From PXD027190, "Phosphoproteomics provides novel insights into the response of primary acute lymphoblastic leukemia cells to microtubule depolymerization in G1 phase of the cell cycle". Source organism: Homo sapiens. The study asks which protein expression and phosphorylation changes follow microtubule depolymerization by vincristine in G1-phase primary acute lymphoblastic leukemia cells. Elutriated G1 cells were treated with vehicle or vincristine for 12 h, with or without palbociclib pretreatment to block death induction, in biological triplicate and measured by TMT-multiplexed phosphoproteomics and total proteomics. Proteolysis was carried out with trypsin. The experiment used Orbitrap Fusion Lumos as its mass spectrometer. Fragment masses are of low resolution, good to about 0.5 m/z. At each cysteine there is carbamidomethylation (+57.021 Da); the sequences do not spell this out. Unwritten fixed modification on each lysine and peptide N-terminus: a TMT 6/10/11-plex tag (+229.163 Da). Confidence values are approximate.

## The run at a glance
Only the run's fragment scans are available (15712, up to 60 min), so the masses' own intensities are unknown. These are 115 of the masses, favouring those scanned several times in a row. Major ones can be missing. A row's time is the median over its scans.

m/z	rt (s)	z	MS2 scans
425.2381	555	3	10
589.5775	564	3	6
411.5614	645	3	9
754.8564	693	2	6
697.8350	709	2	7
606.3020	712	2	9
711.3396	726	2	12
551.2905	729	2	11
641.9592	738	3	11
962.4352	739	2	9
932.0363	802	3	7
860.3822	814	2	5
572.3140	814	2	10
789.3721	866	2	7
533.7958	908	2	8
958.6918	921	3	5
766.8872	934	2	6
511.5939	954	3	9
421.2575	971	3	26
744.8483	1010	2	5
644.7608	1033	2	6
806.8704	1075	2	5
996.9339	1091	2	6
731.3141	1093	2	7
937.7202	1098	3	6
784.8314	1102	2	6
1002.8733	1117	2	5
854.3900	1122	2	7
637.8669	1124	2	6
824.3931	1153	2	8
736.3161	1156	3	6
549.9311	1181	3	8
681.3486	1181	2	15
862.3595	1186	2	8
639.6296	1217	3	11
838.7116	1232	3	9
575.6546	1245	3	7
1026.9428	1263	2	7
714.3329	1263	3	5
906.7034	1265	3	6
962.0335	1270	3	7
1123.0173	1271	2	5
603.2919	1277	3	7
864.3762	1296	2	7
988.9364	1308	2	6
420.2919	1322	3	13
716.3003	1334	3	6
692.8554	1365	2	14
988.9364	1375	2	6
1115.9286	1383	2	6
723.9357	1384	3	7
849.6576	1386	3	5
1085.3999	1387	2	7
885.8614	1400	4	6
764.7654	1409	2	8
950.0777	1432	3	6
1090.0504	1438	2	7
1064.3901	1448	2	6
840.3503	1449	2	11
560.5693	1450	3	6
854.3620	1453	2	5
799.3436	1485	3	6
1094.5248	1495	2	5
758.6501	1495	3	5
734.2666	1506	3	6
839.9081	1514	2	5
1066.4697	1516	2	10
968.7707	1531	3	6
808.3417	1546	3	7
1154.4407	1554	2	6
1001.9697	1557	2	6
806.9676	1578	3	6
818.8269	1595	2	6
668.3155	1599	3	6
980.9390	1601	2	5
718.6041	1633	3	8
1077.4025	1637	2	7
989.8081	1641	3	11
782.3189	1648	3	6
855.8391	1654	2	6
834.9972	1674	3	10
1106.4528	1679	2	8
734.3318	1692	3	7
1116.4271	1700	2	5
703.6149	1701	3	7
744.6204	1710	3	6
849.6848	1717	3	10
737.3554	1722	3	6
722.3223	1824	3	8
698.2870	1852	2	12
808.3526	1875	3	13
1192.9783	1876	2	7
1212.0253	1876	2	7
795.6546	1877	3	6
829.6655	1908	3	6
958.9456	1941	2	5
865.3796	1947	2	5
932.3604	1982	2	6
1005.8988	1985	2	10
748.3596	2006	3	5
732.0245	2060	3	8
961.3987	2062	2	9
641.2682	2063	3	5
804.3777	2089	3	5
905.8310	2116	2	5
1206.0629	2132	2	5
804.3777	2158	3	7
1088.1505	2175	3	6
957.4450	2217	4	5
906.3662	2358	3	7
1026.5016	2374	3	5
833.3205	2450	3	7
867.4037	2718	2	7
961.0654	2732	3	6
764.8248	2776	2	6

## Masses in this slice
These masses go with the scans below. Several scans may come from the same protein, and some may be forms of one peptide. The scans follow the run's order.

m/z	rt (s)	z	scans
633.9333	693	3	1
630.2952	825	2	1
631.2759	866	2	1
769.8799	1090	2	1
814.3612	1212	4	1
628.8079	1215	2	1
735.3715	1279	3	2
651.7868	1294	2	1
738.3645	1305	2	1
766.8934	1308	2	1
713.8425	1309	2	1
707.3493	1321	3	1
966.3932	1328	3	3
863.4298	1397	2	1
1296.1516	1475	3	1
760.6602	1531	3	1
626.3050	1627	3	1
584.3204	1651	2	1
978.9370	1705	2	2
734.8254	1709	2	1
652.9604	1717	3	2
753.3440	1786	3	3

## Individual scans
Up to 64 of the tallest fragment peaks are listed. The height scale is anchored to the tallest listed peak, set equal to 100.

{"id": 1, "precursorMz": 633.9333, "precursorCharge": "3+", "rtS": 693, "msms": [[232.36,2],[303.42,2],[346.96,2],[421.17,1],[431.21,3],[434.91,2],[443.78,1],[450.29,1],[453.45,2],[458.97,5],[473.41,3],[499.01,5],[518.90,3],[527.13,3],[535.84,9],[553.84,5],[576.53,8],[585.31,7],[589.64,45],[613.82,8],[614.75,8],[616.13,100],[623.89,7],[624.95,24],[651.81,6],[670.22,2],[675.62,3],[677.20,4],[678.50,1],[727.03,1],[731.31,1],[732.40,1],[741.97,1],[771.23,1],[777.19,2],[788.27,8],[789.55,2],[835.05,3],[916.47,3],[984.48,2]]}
Sequences that fit:
#1 ENSS(+79.97)PCQGNGEQAGR - 0.65
#2 ENS(+79.97)SPCQGNGEQAGR - 0.20
Marked peaks (top candidate): y4 = 431.21 | y9++ = 458.97 | b2 = 473.41 | b8++ = 585.31 | y7 = 731.31 | y8 = 788.27 | b13++ = 835.05 | y9 = 916.47

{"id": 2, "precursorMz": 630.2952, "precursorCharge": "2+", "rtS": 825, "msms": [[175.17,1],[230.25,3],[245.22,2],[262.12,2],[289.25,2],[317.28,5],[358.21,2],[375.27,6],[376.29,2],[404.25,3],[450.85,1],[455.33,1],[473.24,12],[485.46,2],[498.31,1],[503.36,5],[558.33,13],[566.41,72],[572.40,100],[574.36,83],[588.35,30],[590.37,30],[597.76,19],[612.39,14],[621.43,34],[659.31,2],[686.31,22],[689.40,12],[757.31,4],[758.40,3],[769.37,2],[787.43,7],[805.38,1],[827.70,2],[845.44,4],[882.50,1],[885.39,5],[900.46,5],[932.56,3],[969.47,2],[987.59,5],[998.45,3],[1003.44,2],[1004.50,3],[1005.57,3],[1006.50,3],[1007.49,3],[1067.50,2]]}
Sequences that fit:
#1 SSS(+79.97)DAQLSR - 0.95
Marked peaks: y1 = 175.17 | y2-NH3 = 245.22 | y2 = 262.12 | a1 = 289.25 | b1 = 317.28 | y3-NH3 = 358.21 | y3 = 375.27 | b2 = 404.25 | b3-H3PO4 = 473.24 | y4-H2O = 485.46 | y4 = 503.36 | y5 = 574.36 | b4-H3PO4 = 588.35 | p-H2O++ = 621.43 | b5-H3PO4 = 659.31 | b4 = 686.31 | y6 = 689.40 | b5 = 757.31 | b6-H3PO4 = 787.43 | y8-H3PO4 = 845.44 | b6 = 885.39 | b7-H3PO4 = 900.46 | b8-H3PO4 = 987.59 | b7 = 998.45 | b8-H2O = 1067.50

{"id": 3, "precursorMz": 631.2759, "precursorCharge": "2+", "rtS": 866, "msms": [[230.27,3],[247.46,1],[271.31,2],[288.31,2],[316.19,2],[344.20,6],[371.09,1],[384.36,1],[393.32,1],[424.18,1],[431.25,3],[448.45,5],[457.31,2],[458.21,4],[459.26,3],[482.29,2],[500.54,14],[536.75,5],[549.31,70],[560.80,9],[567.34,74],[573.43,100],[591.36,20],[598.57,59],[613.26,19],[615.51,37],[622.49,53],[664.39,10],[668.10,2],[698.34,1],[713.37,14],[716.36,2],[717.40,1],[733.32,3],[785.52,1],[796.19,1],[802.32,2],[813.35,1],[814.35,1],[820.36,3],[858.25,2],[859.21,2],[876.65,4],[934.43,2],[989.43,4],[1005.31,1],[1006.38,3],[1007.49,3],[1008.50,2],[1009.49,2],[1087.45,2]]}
Sequences that fit:
#1 NSS(+79.97)DTCLR - 0.95
Marked peaks: b1 = 344.20 | y3 = 448.45 | b3-H3PO4 = 500.54 | y4 = 549.31 | b3 = 598.57 | b4-H3PO4 = 615.51 | p-H2O++ = 622.49 | y5 = 664.39 | b4 = 713.37 | b5-H3PO4 = 716.36 | y6-H3PO4 = 733.32 | y7-H3PO4 = 820.36 | b6-H3PO4 = 876.65 | b7-H3PO4 = 989.43

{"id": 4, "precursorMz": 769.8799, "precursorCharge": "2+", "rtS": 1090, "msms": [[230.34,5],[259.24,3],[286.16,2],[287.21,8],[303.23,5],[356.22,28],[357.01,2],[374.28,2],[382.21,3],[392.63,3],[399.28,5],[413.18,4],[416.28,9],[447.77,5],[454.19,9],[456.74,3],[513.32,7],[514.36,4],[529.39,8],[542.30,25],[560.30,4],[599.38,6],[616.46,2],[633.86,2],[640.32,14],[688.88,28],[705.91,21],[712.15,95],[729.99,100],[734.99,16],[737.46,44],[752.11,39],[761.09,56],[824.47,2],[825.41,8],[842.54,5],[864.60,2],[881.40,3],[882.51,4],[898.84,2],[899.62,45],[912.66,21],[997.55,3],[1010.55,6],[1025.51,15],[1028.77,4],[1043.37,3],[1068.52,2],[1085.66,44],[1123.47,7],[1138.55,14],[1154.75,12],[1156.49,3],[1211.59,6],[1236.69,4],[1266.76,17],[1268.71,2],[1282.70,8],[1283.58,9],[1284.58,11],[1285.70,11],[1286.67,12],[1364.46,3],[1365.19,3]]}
Sequences that fit:
#1 GS(+79.97)GEGQGQILQR - 0.99
Marked peaks: a1 = 259.24 | y2-NH3 = 286.16 | b1 = 287.21 | y2 = 303.23 | b2-H3PO4 = 356.22 | y3-NH3 = 399.28 | y3 = 416.28 | b2 = 454.19 | y4 = 529.39 | b4-H3PO4 = 542.30 | b5-H3PO4 = 599.38 | b4 = 640.32 | p-H2O++ = 761.09 | y7-H2O = 824.47 | b6 = 825.41 | y7 = 842.54 | y8 = 899.62 | b9-H3PO4 = 1025.51 | y10-NH3 = 1068.52 | y10 = 1085.66 | b9 = 1123.47 | b10-H3PO4 = 1138.55 | y11-H3PO4 = 1154.75 | b10 = 1236.69 | b11-H3PO4 = 1266.76

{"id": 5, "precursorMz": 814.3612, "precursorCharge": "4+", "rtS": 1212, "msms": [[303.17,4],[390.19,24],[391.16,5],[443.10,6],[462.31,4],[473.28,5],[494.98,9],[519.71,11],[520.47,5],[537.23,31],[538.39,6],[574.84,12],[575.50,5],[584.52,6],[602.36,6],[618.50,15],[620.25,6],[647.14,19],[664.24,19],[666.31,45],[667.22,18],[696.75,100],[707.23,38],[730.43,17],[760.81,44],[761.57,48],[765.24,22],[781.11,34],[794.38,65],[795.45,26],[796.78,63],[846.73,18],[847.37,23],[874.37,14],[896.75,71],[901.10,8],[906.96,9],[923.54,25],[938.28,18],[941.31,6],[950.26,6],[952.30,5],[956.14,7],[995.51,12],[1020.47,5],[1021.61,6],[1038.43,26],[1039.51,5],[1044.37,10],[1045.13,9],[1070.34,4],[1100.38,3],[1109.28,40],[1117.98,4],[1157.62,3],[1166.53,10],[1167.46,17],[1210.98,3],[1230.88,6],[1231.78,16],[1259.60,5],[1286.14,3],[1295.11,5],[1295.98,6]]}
Sequences that fit:
#1 KLSSNCSGVEGDVT(+79.97)DEDEGAEM(+15.99)SQR - 0.99
Marked peaks: y2 = 303.17 | y3 = 390.19 | y3 isotope = 391.16 | y8++ = 462.31 | b5++ = 494.98 | y9++ = 519.71 | y4 = 537.23 | y4 isotope = 538.39 | b6++ = 574.84 | b7++ = 618.50 | b8++ = 647.14 | y5 = 666.31 | y5 isotope = 667.22 | b10++ = 760.81 | y7 = 794.38 | y7 isotope = 795.45 | b12++ = 847.37 | b13++ = 896.75 | y8 or y16-H2O++ = 923.54 | b14-H3PO4++ = 938.28 | b15-H3PO4++ = 995.51 | y9-H2O = 1020.47 | y9 = 1038.43 | y9 isotope = 1039.51 | b15++ = 1044.37 | b16++ = 1109.28 | b17-H2O++ = 1157.62 | b17++ = 1166.53 | y10 = 1167.46 | b19++ = 1259.60 | b20++ = 1295.11

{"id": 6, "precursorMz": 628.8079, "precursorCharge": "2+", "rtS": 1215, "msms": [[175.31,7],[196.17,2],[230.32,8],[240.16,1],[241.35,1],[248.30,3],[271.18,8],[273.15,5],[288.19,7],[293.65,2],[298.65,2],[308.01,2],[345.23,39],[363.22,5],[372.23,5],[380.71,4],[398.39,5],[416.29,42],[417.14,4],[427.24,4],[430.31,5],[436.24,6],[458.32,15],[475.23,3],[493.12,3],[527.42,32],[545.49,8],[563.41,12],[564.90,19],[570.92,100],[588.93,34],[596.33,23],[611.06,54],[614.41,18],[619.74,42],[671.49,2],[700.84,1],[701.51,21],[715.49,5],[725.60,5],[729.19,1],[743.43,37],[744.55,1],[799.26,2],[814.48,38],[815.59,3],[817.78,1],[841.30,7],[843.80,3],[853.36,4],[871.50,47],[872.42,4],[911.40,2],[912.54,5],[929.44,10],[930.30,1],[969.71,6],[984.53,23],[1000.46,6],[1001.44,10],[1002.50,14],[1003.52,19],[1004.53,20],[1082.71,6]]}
Sequences that fit:
#1 DLS(+79.97)SEQIR - 0.70
#2 DLSS(+79.97)EQIR - 0.30
Marked peaks (top candidate): y1 = 175.31 | y2-NH3 = 271.18 | y4++ = 273.15 | y2 = 288.19 | b1 = 345.23 | y3-H2O = 398.39 | y3 = 416.29 | y3 isotope = 417.14 | a2 = 430.31 | b2 = 458.32 | b3-H3PO4 = 527.42 | y4 = 545.49 | b4-H3PO4 = 614.41 | p-H2O++ = 619.74 | y6-H3PO4 = 701.51 | b5-H3PO4 = 743.43 | b5-H3PO4 isotope = 744.55 | y7-H3PO4 = 814.48 | y7-H3PO4 isotope = 815.59 | b5 = 841.30 | b6-H3PO4 = 871.50 | b6-H3PO4 isotope = 872.42 | y7 = 912.54 | b7-H3PO4 = 984.53 | b7 = 1082.71

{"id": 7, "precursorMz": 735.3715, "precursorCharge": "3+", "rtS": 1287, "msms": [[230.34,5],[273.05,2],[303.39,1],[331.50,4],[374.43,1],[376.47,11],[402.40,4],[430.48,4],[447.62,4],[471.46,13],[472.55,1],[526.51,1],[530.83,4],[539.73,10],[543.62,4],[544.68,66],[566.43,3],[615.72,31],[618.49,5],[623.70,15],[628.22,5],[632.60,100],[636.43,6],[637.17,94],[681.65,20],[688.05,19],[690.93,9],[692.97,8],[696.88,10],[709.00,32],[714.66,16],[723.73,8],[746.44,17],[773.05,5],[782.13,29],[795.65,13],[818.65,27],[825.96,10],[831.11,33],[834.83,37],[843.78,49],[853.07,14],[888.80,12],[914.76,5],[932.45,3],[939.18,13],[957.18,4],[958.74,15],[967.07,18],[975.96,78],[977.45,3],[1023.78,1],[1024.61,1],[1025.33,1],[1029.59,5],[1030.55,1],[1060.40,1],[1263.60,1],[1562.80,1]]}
Sequences that fit:
#1 TAS(+79.97)FSESRADEVAPAK - 0.45
#2 TASFS(+79.97)ESRADEVAPAK - 0.40
#3 TASFSES(+79.97)RADEVAPAK - 0.15
Marked peaks (top candidate): y3++ = 273.05 | a1 = 303.39 | b1 = 331.50 | a2 = 374.43 | y1 = 376.47 | b2 = 402.40 | y2-NH3 = 430.48 | y2 = 447.62 | b3-H3PO4 = 471.46 | b3-H3PO4 isotope = 472.55 | y3-H2O = 526.51 | b8-H3PO4++ = 539.73 | y3 = 544.68 | y4 = 615.72 | b4-H3PO4 = 618.49 | y10-H2O++ = 628.22 | b10-H3PO4++ = 632.60 | y10++ = 637.17 | b10++ = 681.65 | b11-H3PO4++ = 696.88 | y5 = 714.66 | b13-H3PO4++ = 782.13 | b12++ = 795.65 | y13++ = 818.65 | b13++ = 831.11 | y6 = 843.78 | y14-H3PO4++ = 853.07 | y15-H3PO4++ = 888.80 | b6 = 932.45 | y7 = 958.74

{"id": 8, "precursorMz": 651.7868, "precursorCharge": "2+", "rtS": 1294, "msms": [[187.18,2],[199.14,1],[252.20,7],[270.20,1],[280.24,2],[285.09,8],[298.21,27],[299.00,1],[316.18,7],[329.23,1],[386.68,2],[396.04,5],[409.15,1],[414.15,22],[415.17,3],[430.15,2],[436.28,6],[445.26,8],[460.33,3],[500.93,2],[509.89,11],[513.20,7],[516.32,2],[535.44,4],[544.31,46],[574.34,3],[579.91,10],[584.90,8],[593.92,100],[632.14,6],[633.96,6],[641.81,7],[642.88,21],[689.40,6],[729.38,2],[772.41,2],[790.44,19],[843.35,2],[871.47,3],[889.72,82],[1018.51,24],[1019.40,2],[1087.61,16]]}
Sequences that fit:
#1 TENDTVES(+79.97)V - 0.99
Marked peaks: y2-H3PO4 = 187.18 | y2 = 285.09 | y3-H3PO4 = 316.18 | y3-H2O = 396.04 | y3 = 414.15 | b2 = 460.33 | y4 = 513.20 | y5-H3PO4 = 516.32 | b8-H3PO4++ = 544.31 | b3 = 574.34 | p-H2O++ = 642.88 | b4 = 689.40 | b5-H2O = 772.41 | b5 = 790.44 | b6-H2O = 871.47 | b7 = 1018.51 | b7 isotope = 1019.40 | b8-H3PO4 = 1087.61

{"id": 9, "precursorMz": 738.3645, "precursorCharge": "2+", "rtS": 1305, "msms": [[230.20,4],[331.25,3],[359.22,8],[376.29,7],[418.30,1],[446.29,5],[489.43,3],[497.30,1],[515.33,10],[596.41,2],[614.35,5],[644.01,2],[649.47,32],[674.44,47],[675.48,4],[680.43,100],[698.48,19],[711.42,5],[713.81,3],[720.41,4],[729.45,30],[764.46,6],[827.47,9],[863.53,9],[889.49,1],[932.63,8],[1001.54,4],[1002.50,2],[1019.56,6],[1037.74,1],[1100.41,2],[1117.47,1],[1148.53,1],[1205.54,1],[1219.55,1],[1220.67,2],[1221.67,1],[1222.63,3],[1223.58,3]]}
Sequences that fit:
#1 ESS(+79.97)VDCLK - 0.75
#2 ES(+79.97)SVDCLK - 0.20
Marked peaks (top candidate): a1 = 331.25 | b1 = 359.22 | y1 = 376.29 | a2 = 418.30 | b2 = 446.29 | y2 = 489.43 | b3-H3PO4 = 515.33 | b4-H3PO4 = 614.35 | y3 = 649.47 | y4 = 764.46 | b5 = 827.47 | y5 = 863.53 | b6-H3PO4 = 889.49 | y6-H3PO4 = 932.63 | b7-H3PO4 = 1002.50 | y7-H3PO4 = 1019.56

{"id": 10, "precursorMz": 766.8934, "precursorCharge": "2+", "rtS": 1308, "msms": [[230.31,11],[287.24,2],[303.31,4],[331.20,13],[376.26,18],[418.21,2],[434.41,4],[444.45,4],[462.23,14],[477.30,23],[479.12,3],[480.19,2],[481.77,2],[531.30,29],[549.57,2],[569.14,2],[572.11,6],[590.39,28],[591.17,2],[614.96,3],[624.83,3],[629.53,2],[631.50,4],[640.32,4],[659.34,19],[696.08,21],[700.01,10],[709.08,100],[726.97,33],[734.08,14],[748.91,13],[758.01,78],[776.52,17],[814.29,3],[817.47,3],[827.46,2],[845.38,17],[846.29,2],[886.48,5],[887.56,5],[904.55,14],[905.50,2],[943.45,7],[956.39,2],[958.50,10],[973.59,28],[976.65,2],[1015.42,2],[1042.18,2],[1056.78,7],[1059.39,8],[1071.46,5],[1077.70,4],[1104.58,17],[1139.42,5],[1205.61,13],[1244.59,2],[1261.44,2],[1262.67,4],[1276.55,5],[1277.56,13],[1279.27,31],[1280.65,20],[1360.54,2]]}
Sequences that fit:
#1 TMS(+79.97)QGEITK - 0.99
Marked peaks: a1 = 303.31 | b1 = 331.20 | y1 = 376.26 | b2 = 462.23 | y2 = 477.30 | b3-H3PO4 = 531.30 | y3 = 590.39 | b4-H3PO4 = 659.34 | p-H2O++ = 758.01 | y5 = 776.52 | b5 = 814.29 | b6-H3PO4 = 845.38 | b6-H3PO4 isotope = 846.29 | y6-H2O = 886.48 | y6-NH3 = 887.56 | y6 = 904.55 | y6 isotope = 905.50 | b6 = 943.45 | b7-H3PO4 = 958.50 | y7-H3PO4 = 973.59 | b8-H3PO4 = 1059.39 | y7 = 1071.46 | y8-H3PO4 = 1104.58 | b8-H2O = 1139.42

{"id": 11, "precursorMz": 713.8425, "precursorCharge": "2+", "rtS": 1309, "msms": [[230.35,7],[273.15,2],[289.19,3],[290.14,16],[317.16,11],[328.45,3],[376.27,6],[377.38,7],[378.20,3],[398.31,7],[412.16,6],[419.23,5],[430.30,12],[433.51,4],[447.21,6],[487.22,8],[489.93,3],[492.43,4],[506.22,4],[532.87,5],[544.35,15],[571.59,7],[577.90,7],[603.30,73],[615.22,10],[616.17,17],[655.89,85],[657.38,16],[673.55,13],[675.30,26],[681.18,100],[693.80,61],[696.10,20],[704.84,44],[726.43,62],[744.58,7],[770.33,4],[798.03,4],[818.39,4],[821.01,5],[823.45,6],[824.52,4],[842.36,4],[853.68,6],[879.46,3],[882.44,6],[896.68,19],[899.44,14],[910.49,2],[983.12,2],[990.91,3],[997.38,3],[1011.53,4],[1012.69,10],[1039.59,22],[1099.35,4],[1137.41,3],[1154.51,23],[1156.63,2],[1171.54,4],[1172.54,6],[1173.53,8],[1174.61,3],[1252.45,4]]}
Sequences that fit:
#1 SLGGIS(+79.97)PSEDR - 0.99
Marked peaks: y2-NH3 = 273.15 | a1 = 289.19 | y2 = 290.14 | b1 = 317.16 | y3 = 419.23 | b2 = 430.30 | b3 = 487.22 | y4 = 506.22 | b4 = 544.35 | y5 = 603.30 | b5 = 657.38 | p-H2O++ = 704.84 | b6-H3PO4 = 726.43 | y6 = 770.33 | b7-H3PO4 = 823.45 | y8-H3PO4 = 842.36 | y9-H3PO4 = 899.44 | b8-H3PO4 = 910.49 | y9 = 997.38 | b9-H3PO4 = 1039.59 | b9 = 1137.41 | b10-H3PO4 = 1154.51 | b10 = 1252.45

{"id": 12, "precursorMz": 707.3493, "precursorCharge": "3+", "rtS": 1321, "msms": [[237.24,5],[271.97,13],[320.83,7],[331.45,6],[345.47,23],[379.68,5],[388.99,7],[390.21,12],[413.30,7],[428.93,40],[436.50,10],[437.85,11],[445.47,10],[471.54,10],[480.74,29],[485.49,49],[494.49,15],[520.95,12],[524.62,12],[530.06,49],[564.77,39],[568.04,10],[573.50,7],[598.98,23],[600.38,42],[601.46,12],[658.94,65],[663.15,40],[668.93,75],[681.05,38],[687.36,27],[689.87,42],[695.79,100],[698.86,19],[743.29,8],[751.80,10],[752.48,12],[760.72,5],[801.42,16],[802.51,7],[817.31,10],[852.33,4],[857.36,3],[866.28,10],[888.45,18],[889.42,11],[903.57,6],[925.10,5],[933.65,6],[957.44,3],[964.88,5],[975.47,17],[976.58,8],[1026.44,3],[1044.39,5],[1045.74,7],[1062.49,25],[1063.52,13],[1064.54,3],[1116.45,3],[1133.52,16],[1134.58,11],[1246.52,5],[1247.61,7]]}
Sequences that fit:
#1 SRS(+79.97)FSLASSSNSPISQR - 0.75
#2 S(+79.97)RSFSLASSSNSPISQR - 0.20
#3 SRSFS(+79.97)LASSSNSPISQR - 0.05
Marked peaks (top candidate): b2++ = 237.24 | b3-H3PO4++ = 271.97 | b3++ = 320.83 | b4-H3PO4++ = 345.47 | b5-H3PO4++ = 388.99 | y3 = 390.21 | b5++ = 437.85 | b6-H3PO4++ = 445.47 | b7-H3PO4++ = 480.74 | b6++ = 494.49 | b8-H3PO4++ = 524.62 | b7++ = 530.06 | b8-H2O++ or b8-NH3++ = 564.77 | b9-H3PO4++ = 568.04 | b8++ = 573.50 | y5 = 600.38 | y5 isotope = 601.46 | y6 = 687.36 | b12-H2O++ = 751.80 | y7 = 801.42 | y7 isotope = 802.51 | b14++ = 866.28 | y8 = 888.45 | y8 isotope = 889.42 | y9-H2O = 957.44 | y9 = 975.47 | y9 isotope = 976.58 | y10 = 1062.49 | y10 isotope = 1063.52 | y11 = 1133.52 | y12 = 1246.52

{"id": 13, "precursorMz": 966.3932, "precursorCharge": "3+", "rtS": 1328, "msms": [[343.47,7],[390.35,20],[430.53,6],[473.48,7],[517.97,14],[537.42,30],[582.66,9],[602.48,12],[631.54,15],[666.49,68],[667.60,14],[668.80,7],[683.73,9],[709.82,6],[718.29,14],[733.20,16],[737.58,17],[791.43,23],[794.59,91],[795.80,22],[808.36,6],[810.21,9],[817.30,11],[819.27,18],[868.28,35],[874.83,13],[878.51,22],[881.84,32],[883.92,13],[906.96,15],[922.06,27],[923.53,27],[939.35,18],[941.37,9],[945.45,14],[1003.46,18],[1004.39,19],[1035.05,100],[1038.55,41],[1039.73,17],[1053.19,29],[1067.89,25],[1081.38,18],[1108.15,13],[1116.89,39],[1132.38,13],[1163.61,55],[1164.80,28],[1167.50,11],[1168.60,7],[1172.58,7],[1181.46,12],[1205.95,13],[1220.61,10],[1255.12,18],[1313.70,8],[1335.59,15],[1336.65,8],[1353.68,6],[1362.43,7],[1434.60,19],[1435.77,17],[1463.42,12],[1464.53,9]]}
Compared with scan 5, this peptide measures about 357.26 Da lighter. Shared peaks include scan 5's y3, y4, y5, y7, y9 and y10. Shifted by that mass, divided by the ion's charge: that scan's b13++ to 718.29 (b12++ here), b19++ to 1081.38 (b18++ here), b20++ to 1116.89 (b19++ here).
Sequences that fit:
#1 LSSNCSGVEGDVT(+79.97)DEDEGAEM(+15.99)SQR - 0.99
Marked peaks: b1 = 343.47 | y3 = 390.35 | b2 = 430.53 | y4 = 537.42 | b4 = 631.54 | y5 = 666.49 | y5 isotope = 667.60 | b12++ = 718.29 | y13-H3PO4++ = 733.20 | y6 = 737.58 | b5 = 791.43 | y7 = 794.59 | b13++ = 808.36 | b14-H3PO4++ = 817.30 | y15++ = 868.28 | b6 = 878.51 | b15-H3PO4++ = 881.84 | y8 = 923.53 | b16-H3PO4++ = 939.35 | b17-H3PO4++ = 1003.46 | y9 = 1038.55 | y9 isotope = 1039.73 | b19-H3PO4++ = 1067.89 | b18++ = 1081.38 | b19++ = 1116.89 | b20-H3PO4++ = 1132.38 | b9 = 1163.61 | b9 isotope = 1164.80 | y10 = 1167.50 | y10 isotope = 1168.60 | b20++ = 1181.46 | b21-H3PO4++ = 1205.95 | b10 = 1220.61 | b11 = 1335.59 | b11 isotope = 1336.65 | b23++ = 1362.43 | b12 = 1434.60 | b12 isotope = 1435.77

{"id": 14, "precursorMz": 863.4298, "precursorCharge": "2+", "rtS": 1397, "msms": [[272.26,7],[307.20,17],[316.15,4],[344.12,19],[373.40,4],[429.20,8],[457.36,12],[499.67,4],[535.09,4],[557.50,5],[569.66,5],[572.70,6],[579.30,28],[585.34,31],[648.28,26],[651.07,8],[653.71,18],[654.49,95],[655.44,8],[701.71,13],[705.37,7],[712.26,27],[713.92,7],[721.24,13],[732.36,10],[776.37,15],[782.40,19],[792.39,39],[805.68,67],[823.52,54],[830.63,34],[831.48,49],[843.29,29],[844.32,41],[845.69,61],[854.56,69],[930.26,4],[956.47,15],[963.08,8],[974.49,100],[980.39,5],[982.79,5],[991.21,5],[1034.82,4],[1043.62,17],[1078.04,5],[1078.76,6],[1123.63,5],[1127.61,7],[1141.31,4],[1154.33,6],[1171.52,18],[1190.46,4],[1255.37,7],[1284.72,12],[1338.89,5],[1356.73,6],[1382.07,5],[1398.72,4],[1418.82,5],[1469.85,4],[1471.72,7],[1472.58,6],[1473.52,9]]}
Sequences that fit:
#1 NLQS(+79.97)PTQFQTPR - 0.98
Marked peaks: y2 = 272.26 | a1 = 316.15 | b1 = 344.12 | a2 = 429.20 | b2 = 457.36 | b3 = 585.34 | y5 = 648.28 | b4-H3PO4 = 654.49 | b4-H3PO4 isotope = 655.44 | y6 = 776.37 | b5-H2O = 831.48 | p-H2O++ = 854.56 | y8-H2O = 956.47 | y8 = 974.49 | b7-H3PO4 = 980.39 | y9-H3PO4 = 1043.62 | b8-H3PO4 = 1127.61 | y10-H3PO4 = 1171.52 | y11-H3PO4 = 1284.72 | b10-H3PO4 = 1356.73

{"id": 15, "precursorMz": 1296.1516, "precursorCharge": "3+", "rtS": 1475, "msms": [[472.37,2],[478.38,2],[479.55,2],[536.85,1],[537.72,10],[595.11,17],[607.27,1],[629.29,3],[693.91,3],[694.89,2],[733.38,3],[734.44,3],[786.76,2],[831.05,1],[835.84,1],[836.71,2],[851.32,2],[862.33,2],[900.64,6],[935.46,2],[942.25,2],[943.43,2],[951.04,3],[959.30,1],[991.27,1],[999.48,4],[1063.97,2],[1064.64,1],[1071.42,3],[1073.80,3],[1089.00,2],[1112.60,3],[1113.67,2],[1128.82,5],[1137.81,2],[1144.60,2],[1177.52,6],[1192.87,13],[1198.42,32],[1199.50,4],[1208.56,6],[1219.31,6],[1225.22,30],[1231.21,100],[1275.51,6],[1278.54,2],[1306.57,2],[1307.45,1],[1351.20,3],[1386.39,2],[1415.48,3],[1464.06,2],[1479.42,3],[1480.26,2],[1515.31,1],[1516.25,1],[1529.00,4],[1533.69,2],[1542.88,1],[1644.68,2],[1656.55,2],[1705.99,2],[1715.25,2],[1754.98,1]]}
Sequences that fit: unassigned

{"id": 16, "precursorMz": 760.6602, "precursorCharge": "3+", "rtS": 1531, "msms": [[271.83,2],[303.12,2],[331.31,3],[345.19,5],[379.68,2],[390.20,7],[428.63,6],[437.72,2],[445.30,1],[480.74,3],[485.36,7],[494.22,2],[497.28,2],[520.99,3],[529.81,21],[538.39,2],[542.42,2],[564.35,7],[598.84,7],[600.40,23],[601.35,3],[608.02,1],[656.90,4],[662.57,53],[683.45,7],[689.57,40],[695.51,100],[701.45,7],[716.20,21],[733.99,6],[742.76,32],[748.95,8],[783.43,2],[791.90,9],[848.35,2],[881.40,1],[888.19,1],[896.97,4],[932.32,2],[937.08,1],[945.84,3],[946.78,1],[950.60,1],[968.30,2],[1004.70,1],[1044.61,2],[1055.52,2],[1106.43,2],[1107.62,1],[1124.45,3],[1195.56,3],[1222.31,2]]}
Sequences that fit:
#1 S(+79.97)RSFSLAS(+79.97)SSNS(+79.97)PISQR - 0.50
#2 SRS(+79.97)FSLAS(+79.97)SSNS(+79.97)PISQR - 0.30
#3 S(+79.97)RSFSLASS(+79.97)SNS(+79.97)PISQR - 0.05
Marked peaks (top candidate): b4-H3PO4++ = 345.19 | y3 = 390.20 | b7-H3PO4++ = 480.74 | b6++ = 494.22 | b7++ = 529.81 | b8-H3PO4++ = 564.35 | y5 = 600.40 | y5 isotope = 601.35 | b9++ = 656.90 | b4-H3PO4 = 689.57 | y7-H3PO4 = 783.43 | b12-H3PO4++ = 791.90 | b14-H3PO4++ = 896.97 | b14++ = 945.84 | y8 = 968.30 | y9 = 1055.52 | y10-H3PO4 = 1124.45 | y11-H3PO4 = 1195.56

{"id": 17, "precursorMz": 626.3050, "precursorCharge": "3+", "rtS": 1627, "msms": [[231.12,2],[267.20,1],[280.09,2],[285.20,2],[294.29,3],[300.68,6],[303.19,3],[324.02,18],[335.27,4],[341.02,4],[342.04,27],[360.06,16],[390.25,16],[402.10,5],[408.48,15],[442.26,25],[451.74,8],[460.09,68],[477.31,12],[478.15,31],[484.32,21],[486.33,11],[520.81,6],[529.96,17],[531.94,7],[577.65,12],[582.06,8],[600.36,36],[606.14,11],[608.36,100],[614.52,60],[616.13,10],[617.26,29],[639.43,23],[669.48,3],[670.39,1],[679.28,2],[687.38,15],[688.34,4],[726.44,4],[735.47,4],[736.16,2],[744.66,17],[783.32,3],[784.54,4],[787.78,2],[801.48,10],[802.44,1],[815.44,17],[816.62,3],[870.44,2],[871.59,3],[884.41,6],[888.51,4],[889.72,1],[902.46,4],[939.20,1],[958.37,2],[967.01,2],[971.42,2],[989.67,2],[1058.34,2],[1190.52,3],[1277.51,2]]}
Sequences that fit:
#1 S(+79.97)FSLASSSNSPISQR - 0.55
#2 SFS(+79.97)LASSSNSPISQR - 0.40
Marked peaks (top candidate): y5++ = 300.68 | y2 = 303.19 | y3 = 390.25 | b5++ = 408.48 | y4-NH3 or b7-H2O++ = 486.33 | b8-H2O++ = 529.96 | y10++ = 531.94 | y5 = 600.36 | b10++ = 639.43 | y6-H2O = 669.48 | y6-H2O isotope = 670.39 | y6 = 687.38 | y6 isotope = 688.34 | b4-H2O = 726.44 | b12-H2O++ = 735.47 | b12++ = 744.66 | y7 = 801.48 | y7 isotope = 802.44 | b5 = 815.44 | b5 isotope = 816.62 | y8-H2O = 870.44 | b6-H2O = 884.41 | y8 = 888.51 | b6 = 902.46 | b7-H2O = 971.42 | b9 = 1190.52 | b10 = 1277.51

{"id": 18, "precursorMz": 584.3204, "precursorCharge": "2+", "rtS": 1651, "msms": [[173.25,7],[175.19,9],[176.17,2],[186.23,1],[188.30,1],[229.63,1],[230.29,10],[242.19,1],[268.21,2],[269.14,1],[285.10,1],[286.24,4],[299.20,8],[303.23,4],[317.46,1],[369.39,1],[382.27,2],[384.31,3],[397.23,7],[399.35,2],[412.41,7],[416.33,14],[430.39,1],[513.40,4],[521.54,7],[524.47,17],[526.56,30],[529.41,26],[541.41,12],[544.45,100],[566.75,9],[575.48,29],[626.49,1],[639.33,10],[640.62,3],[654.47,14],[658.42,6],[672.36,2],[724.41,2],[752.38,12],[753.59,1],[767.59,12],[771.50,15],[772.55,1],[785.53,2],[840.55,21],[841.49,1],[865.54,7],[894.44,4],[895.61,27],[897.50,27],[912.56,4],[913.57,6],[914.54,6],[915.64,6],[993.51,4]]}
Sequences that fit:
#1 S(+79.97)LEILQR - 0.99
Marked peaks: y1 = 175.19 | y2-NH3 = 286.24 | y2 = 303.23 | b1 = 397.23 | y3-NH3 = 399.35 | b2-H3PO4 = 412.41 | y3 = 416.33 | y4 = 529.41 | b3-H3PO4 = 541.41 | p-H2O++ = 575.48 | b3 = 639.33 | b4-H3PO4 = 654.47 | y5 = 658.42 | a4 = 724.41 | b4 = 752.38 | b5-H3PO4 = 767.59 | y6 = 771.50 | y6 isotope = 772.55 | b5 = 865.54 | b6-H3PO4 = 895.61 | b6 = 993.51

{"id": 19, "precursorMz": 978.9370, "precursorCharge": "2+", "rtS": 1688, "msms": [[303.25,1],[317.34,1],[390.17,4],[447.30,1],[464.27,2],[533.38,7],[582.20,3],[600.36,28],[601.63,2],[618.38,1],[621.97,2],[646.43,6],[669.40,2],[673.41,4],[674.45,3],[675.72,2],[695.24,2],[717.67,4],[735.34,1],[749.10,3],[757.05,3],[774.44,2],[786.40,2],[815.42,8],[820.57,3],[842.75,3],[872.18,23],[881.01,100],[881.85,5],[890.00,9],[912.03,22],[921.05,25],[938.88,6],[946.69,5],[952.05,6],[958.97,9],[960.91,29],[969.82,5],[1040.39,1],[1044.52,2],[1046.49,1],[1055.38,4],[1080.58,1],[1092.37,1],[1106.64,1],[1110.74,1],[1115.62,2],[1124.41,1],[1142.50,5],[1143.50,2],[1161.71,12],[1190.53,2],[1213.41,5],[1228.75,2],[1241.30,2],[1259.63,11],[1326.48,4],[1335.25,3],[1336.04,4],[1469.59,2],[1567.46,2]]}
Sequences that fit:
#1 SFS(+79.97)LASSSNS(+79.97)PISQR - 0.95
Marked peaks: y3 = 390.17 | b2 = 464.27 | b3-H3PO4 = 533.38 | y5-H2O = 582.20 | y5 = 600.36 | b4-H3PO4 = 646.43 | y6-H3PO4 = 669.40 | b5 = 815.42 | y7 = 881.01 | y7 isotope = 881.85 | p-H2O++ = 969.82 | y10-H3PO4 = 1044.52 | y9 = 1055.38 | y11-H3PO4 = 1115.62 | y10 = 1142.50 | y10 isotope = 1143.50 | b9 = 1190.53 | y11 = 1213.41 | y12-H3PO4 = 1228.75 | b10-H3PO4 = 1259.63 | y12 = 1326.48 | b12-H3PO4 = 1469.59 | b12 = 1567.46

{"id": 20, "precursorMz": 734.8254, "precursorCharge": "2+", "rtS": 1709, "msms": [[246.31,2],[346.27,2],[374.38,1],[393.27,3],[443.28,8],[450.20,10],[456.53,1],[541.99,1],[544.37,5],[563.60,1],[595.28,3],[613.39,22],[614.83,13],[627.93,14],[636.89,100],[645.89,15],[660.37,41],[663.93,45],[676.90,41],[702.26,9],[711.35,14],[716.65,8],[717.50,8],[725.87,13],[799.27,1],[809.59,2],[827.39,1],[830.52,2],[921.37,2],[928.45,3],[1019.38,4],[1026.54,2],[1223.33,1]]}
Sequences that fit:
#1 SGS(+79.97)TS(+79.97)PLGFAR - 0.75
#2 S(+79.97)GSTS(+79.97)PLGFAR - 0.20
Marked peaks (top candidate): y2 = 246.31 | a2 = 346.27 | y3 = 393.27 | b3-H3PO4 = 443.28 | y4 = 450.20 | b4-H3PO4 = 544.37 | y6 = 660.37 | b5-H3PO4 = 711.35 | p-H2O++ = 725.87 | y7 = 827.39 | y8-H3PO4 = 830.52 | b7-H3PO4 = 921.37 | y8 = 928.45 | b7 = 1019.38

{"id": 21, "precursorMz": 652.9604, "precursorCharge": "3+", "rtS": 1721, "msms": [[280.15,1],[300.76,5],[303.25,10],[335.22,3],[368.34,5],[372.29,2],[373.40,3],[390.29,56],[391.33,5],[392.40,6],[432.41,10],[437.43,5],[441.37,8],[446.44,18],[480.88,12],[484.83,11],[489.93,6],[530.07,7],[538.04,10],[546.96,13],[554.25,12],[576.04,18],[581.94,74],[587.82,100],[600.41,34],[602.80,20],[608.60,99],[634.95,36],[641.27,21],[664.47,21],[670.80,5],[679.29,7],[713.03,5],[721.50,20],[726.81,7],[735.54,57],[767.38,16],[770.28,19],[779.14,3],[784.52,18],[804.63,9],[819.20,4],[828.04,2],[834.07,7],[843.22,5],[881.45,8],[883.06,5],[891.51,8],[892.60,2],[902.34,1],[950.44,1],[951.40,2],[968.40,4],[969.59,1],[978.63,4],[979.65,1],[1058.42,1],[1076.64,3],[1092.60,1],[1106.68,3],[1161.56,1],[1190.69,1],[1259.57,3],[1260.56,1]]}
Same neutral mass as scan 19, at another charge. A modification may sit on another residue here, which would move the fragments between the two sites. Recurring here: scan 19's b9, y3, y5 and y7.
Sequences that fit:
#1 SFSLAS(+79.97)SSNS(+79.97)PISQR - 0.75
#2 SFSLASS(+79.97)SNS(+79.97)PISQR - 0.20
Marked peaks (top candidate): y5++ = 300.76 | y2 = 303.25 | y6-H3PO4++ = 335.22 | y3-H2O = 372.29 | y3 = 390.29 | y3 isotope = 391.33 | y7-H3PO4++ = 392.40 | y7-H2O++ = 432.41 | y7++ = 441.37 | b7-H3PO4++ = 446.44 | y8++ = 484.83 | b8-H3PO4++ = 489.93 | b9-H3PO4++ = 546.96 | y5 = 600.41 | y10-H2O++ = 602.80 | b4 = 664.47 | b5 = 735.54 | y6 = 767.38 | b13-H3PO4++ = 779.14 | b12++ = 784.52 | b6-H3PO4 = 804.63 | b14-H3PO4++ = 843.22 | y7 = 881.45 | b14-H2O++ = 883.06 | b7-H3PO4 = 891.51 | b7-H3PO4 isotope = 892.60 | y8 = 968.40 | y8 isotope = 969.59 | b8-H3PO4 = 978.63 | b8-H3PO4 isotope = 979.65 | b8 = 1076.64 | b9-H3PO4 = 1092.60 | b9 = 1190.69 | b10-H3PO4 = 1259.57 | b10-H3PO4 isotope = 1260.56

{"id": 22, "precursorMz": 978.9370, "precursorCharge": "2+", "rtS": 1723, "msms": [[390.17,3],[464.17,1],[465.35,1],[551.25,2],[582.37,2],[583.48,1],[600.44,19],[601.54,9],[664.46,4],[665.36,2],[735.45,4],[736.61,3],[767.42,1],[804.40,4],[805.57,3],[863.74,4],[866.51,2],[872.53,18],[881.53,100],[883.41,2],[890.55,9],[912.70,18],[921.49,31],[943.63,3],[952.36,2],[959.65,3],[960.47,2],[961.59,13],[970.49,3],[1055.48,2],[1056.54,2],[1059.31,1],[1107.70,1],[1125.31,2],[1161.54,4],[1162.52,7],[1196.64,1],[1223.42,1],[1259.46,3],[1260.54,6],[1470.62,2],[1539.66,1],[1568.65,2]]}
Sequences that fit:
#1 SFSLAS(+79.97)SSNS(+79.97)PISQR - 0.75
#2 SFSLASS(+79.97)SNS(+79.97)PISQR - 0.10
#3 SFSLASSS(+79.97)NS(+79.97)PISQR - 0.05
Marked peaks (top candidate): y3 = 390.17 | b3 = 551.25 | y5-H2O = 582.37 | y5 = 600.44 | y5 isotope = 601.54 | b4 = 664.46 | b5 = 735.45 | y6 = 767.42 | b6-H3PO4 = 804.40 | y7 = 881.53 | a7 = 961.59 | a9 = 1162.52 | b10-H3PO4 = 1259.46

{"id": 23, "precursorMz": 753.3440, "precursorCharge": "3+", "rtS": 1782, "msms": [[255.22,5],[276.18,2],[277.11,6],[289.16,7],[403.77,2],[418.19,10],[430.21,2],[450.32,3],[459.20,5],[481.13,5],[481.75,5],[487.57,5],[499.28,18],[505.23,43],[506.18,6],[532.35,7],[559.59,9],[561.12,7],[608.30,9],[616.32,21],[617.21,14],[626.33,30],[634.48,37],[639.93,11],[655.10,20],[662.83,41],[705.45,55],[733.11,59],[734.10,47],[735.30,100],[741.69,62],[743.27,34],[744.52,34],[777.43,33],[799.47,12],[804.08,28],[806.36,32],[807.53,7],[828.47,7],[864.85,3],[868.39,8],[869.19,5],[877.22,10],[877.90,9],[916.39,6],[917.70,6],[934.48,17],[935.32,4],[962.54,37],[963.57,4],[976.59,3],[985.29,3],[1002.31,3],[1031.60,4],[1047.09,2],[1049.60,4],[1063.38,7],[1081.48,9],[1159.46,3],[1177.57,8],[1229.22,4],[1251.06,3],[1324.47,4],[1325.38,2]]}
Sequences that fit:
#1 STS(+79.97)TLYSQFQTAESENR - 0.60
#2 S(+79.97)TSTLYSQFQTAESENR - 0.20
#3 ST(+79.97)STLYSQFQTAESENR - 0.15
Marked peaks (top candidate): y2 = 289.16 | y7++ = 403.77 | y3 = 418.19 | y4 = 505.23 | y4 isotope = 506.18 | y9-H2O++ = 532.35 | y5-H2O = 616.32 | y5 = 634.48 | y11-H2O++ = 639.93 | b9++ = 662.83 | y6 = 705.45 | b11++ = 777.43 | b5 = 799.47 | b12-H2O++ = 804.08 | y7 = 806.36 | y7 isotope = 807.53 | b13-H2O++ = 868.39 | b13++ = 877.22 | y8 = 934.48 | y8 isotope = 935.32 | b6 = 962.54 | b6 isotope = 963.57 | b15-H2O++ = 976.59 | b7 = 1049.60 | y9 = 1081.48 | b8 = 1177.57

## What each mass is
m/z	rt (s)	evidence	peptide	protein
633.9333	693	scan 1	ENSS(+79.97)PCQGNGEQAGR (site uncertain)	BEND3
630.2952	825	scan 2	SSS(+79.97)DAQLSR	TBC1D22B
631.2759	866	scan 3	NSS(+79.97)DTCLR	TBC1D22B
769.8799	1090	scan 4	GS(+79.97)GEGQGQILQR	SBF1
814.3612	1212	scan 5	KLSSNCSGVEGDVT(+79.97)DEDEGAEM(+15.99)SQR	PLCL2
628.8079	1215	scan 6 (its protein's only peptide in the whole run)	DLS(+79.97)SEQIR (site uncertain)	CEP128 (rests on one peptide)
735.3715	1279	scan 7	TAS(+79.97)FSESRADEVAPAK (site uncertain)	ACLY
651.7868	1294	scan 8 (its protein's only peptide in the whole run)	TENDTVES(+79.97)V	PCF11 (rests on one peptide)
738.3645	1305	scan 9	ESS(+79.97)VDCLK (site uncertain)	MYO9A
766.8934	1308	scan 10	TMS(+79.97)QGEITK	MYO9A
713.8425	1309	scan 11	SLGGIS(+79.97)PSEDR	MYO9A
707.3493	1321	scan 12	SRS(+79.97)FSLASSSNSPISQR (site uncertain)	OSBPL11
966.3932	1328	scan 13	LSSNCSGVEGDVT(+79.97)DEDEGAEM(+15.99)SQR	PLCL2
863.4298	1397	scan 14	NLQS(+79.97)PTQFQTPR	ULK1
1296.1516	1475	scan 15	unassigned	-
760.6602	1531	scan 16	S(+79.97)RSFSLAS(+79.97)SSNS(+79.97)PISQR (site uncertain)	OSBPL11
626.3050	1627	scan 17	S(+79.97)FSLASSSNSPISQR (site uncertain)	OSBPL11
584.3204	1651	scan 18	S(+79.97)LEILQR	MYO9A
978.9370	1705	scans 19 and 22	SFS(+79.97)LASSSNS(+79.97)PISQR	OSBPL11
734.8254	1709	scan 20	SGS(+79.97)TS(+79.97)PLGFAR (site uncertain)	ULK1
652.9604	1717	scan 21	SFSLAS(+79.97)SSNS(+79.97)PISQR (site uncertain)	OSBPL11
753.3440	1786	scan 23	STS(+79.97)TLYSQFQTAESENR (site uncertain)	SBF1

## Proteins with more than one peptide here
- Scans 2 and 3: 2 peptides of TBC1 domain family member 22B (TBC1D22B, Q9NU19). These scans cover residues 130-146 of its 505 residues.
- Scans 4 and 23: 2 peptides of Myotubularin-related protein 5 (SBF1, O95248). These scans cover residues 19-30 and 1747-1763 of its 1868 residues.
- Scans 5 and 13: 2 peptides of Inactive phospholipase C-like protein 2 (PLCL2, Q9UPR0). These scans cover residues 571-595 of its 1127 residues.
- Scans 9, 10, 11 and 18: 4 peptides of Unconventional myosin-IXa (MYO9A, B2RTY4). These scans cover residues 755-761, 1221-1228, 1294-1304 and 1731-1739 of its 2548 residues.
- Scans 12, 16, 17, 19, 21 and 22: 2 peptides of Oxysterol-binding protein-related protein 11 (OSBPL11, Q9BXB4). These scans cover residues 170-186 of its 747 residues.
- Scans 14 and 20: 2 peptides of Serine/threonine-protein kinase ULK1 (ULK1, O75385). These scans cover residues 447-458 and 465-475 of its 1050 residues.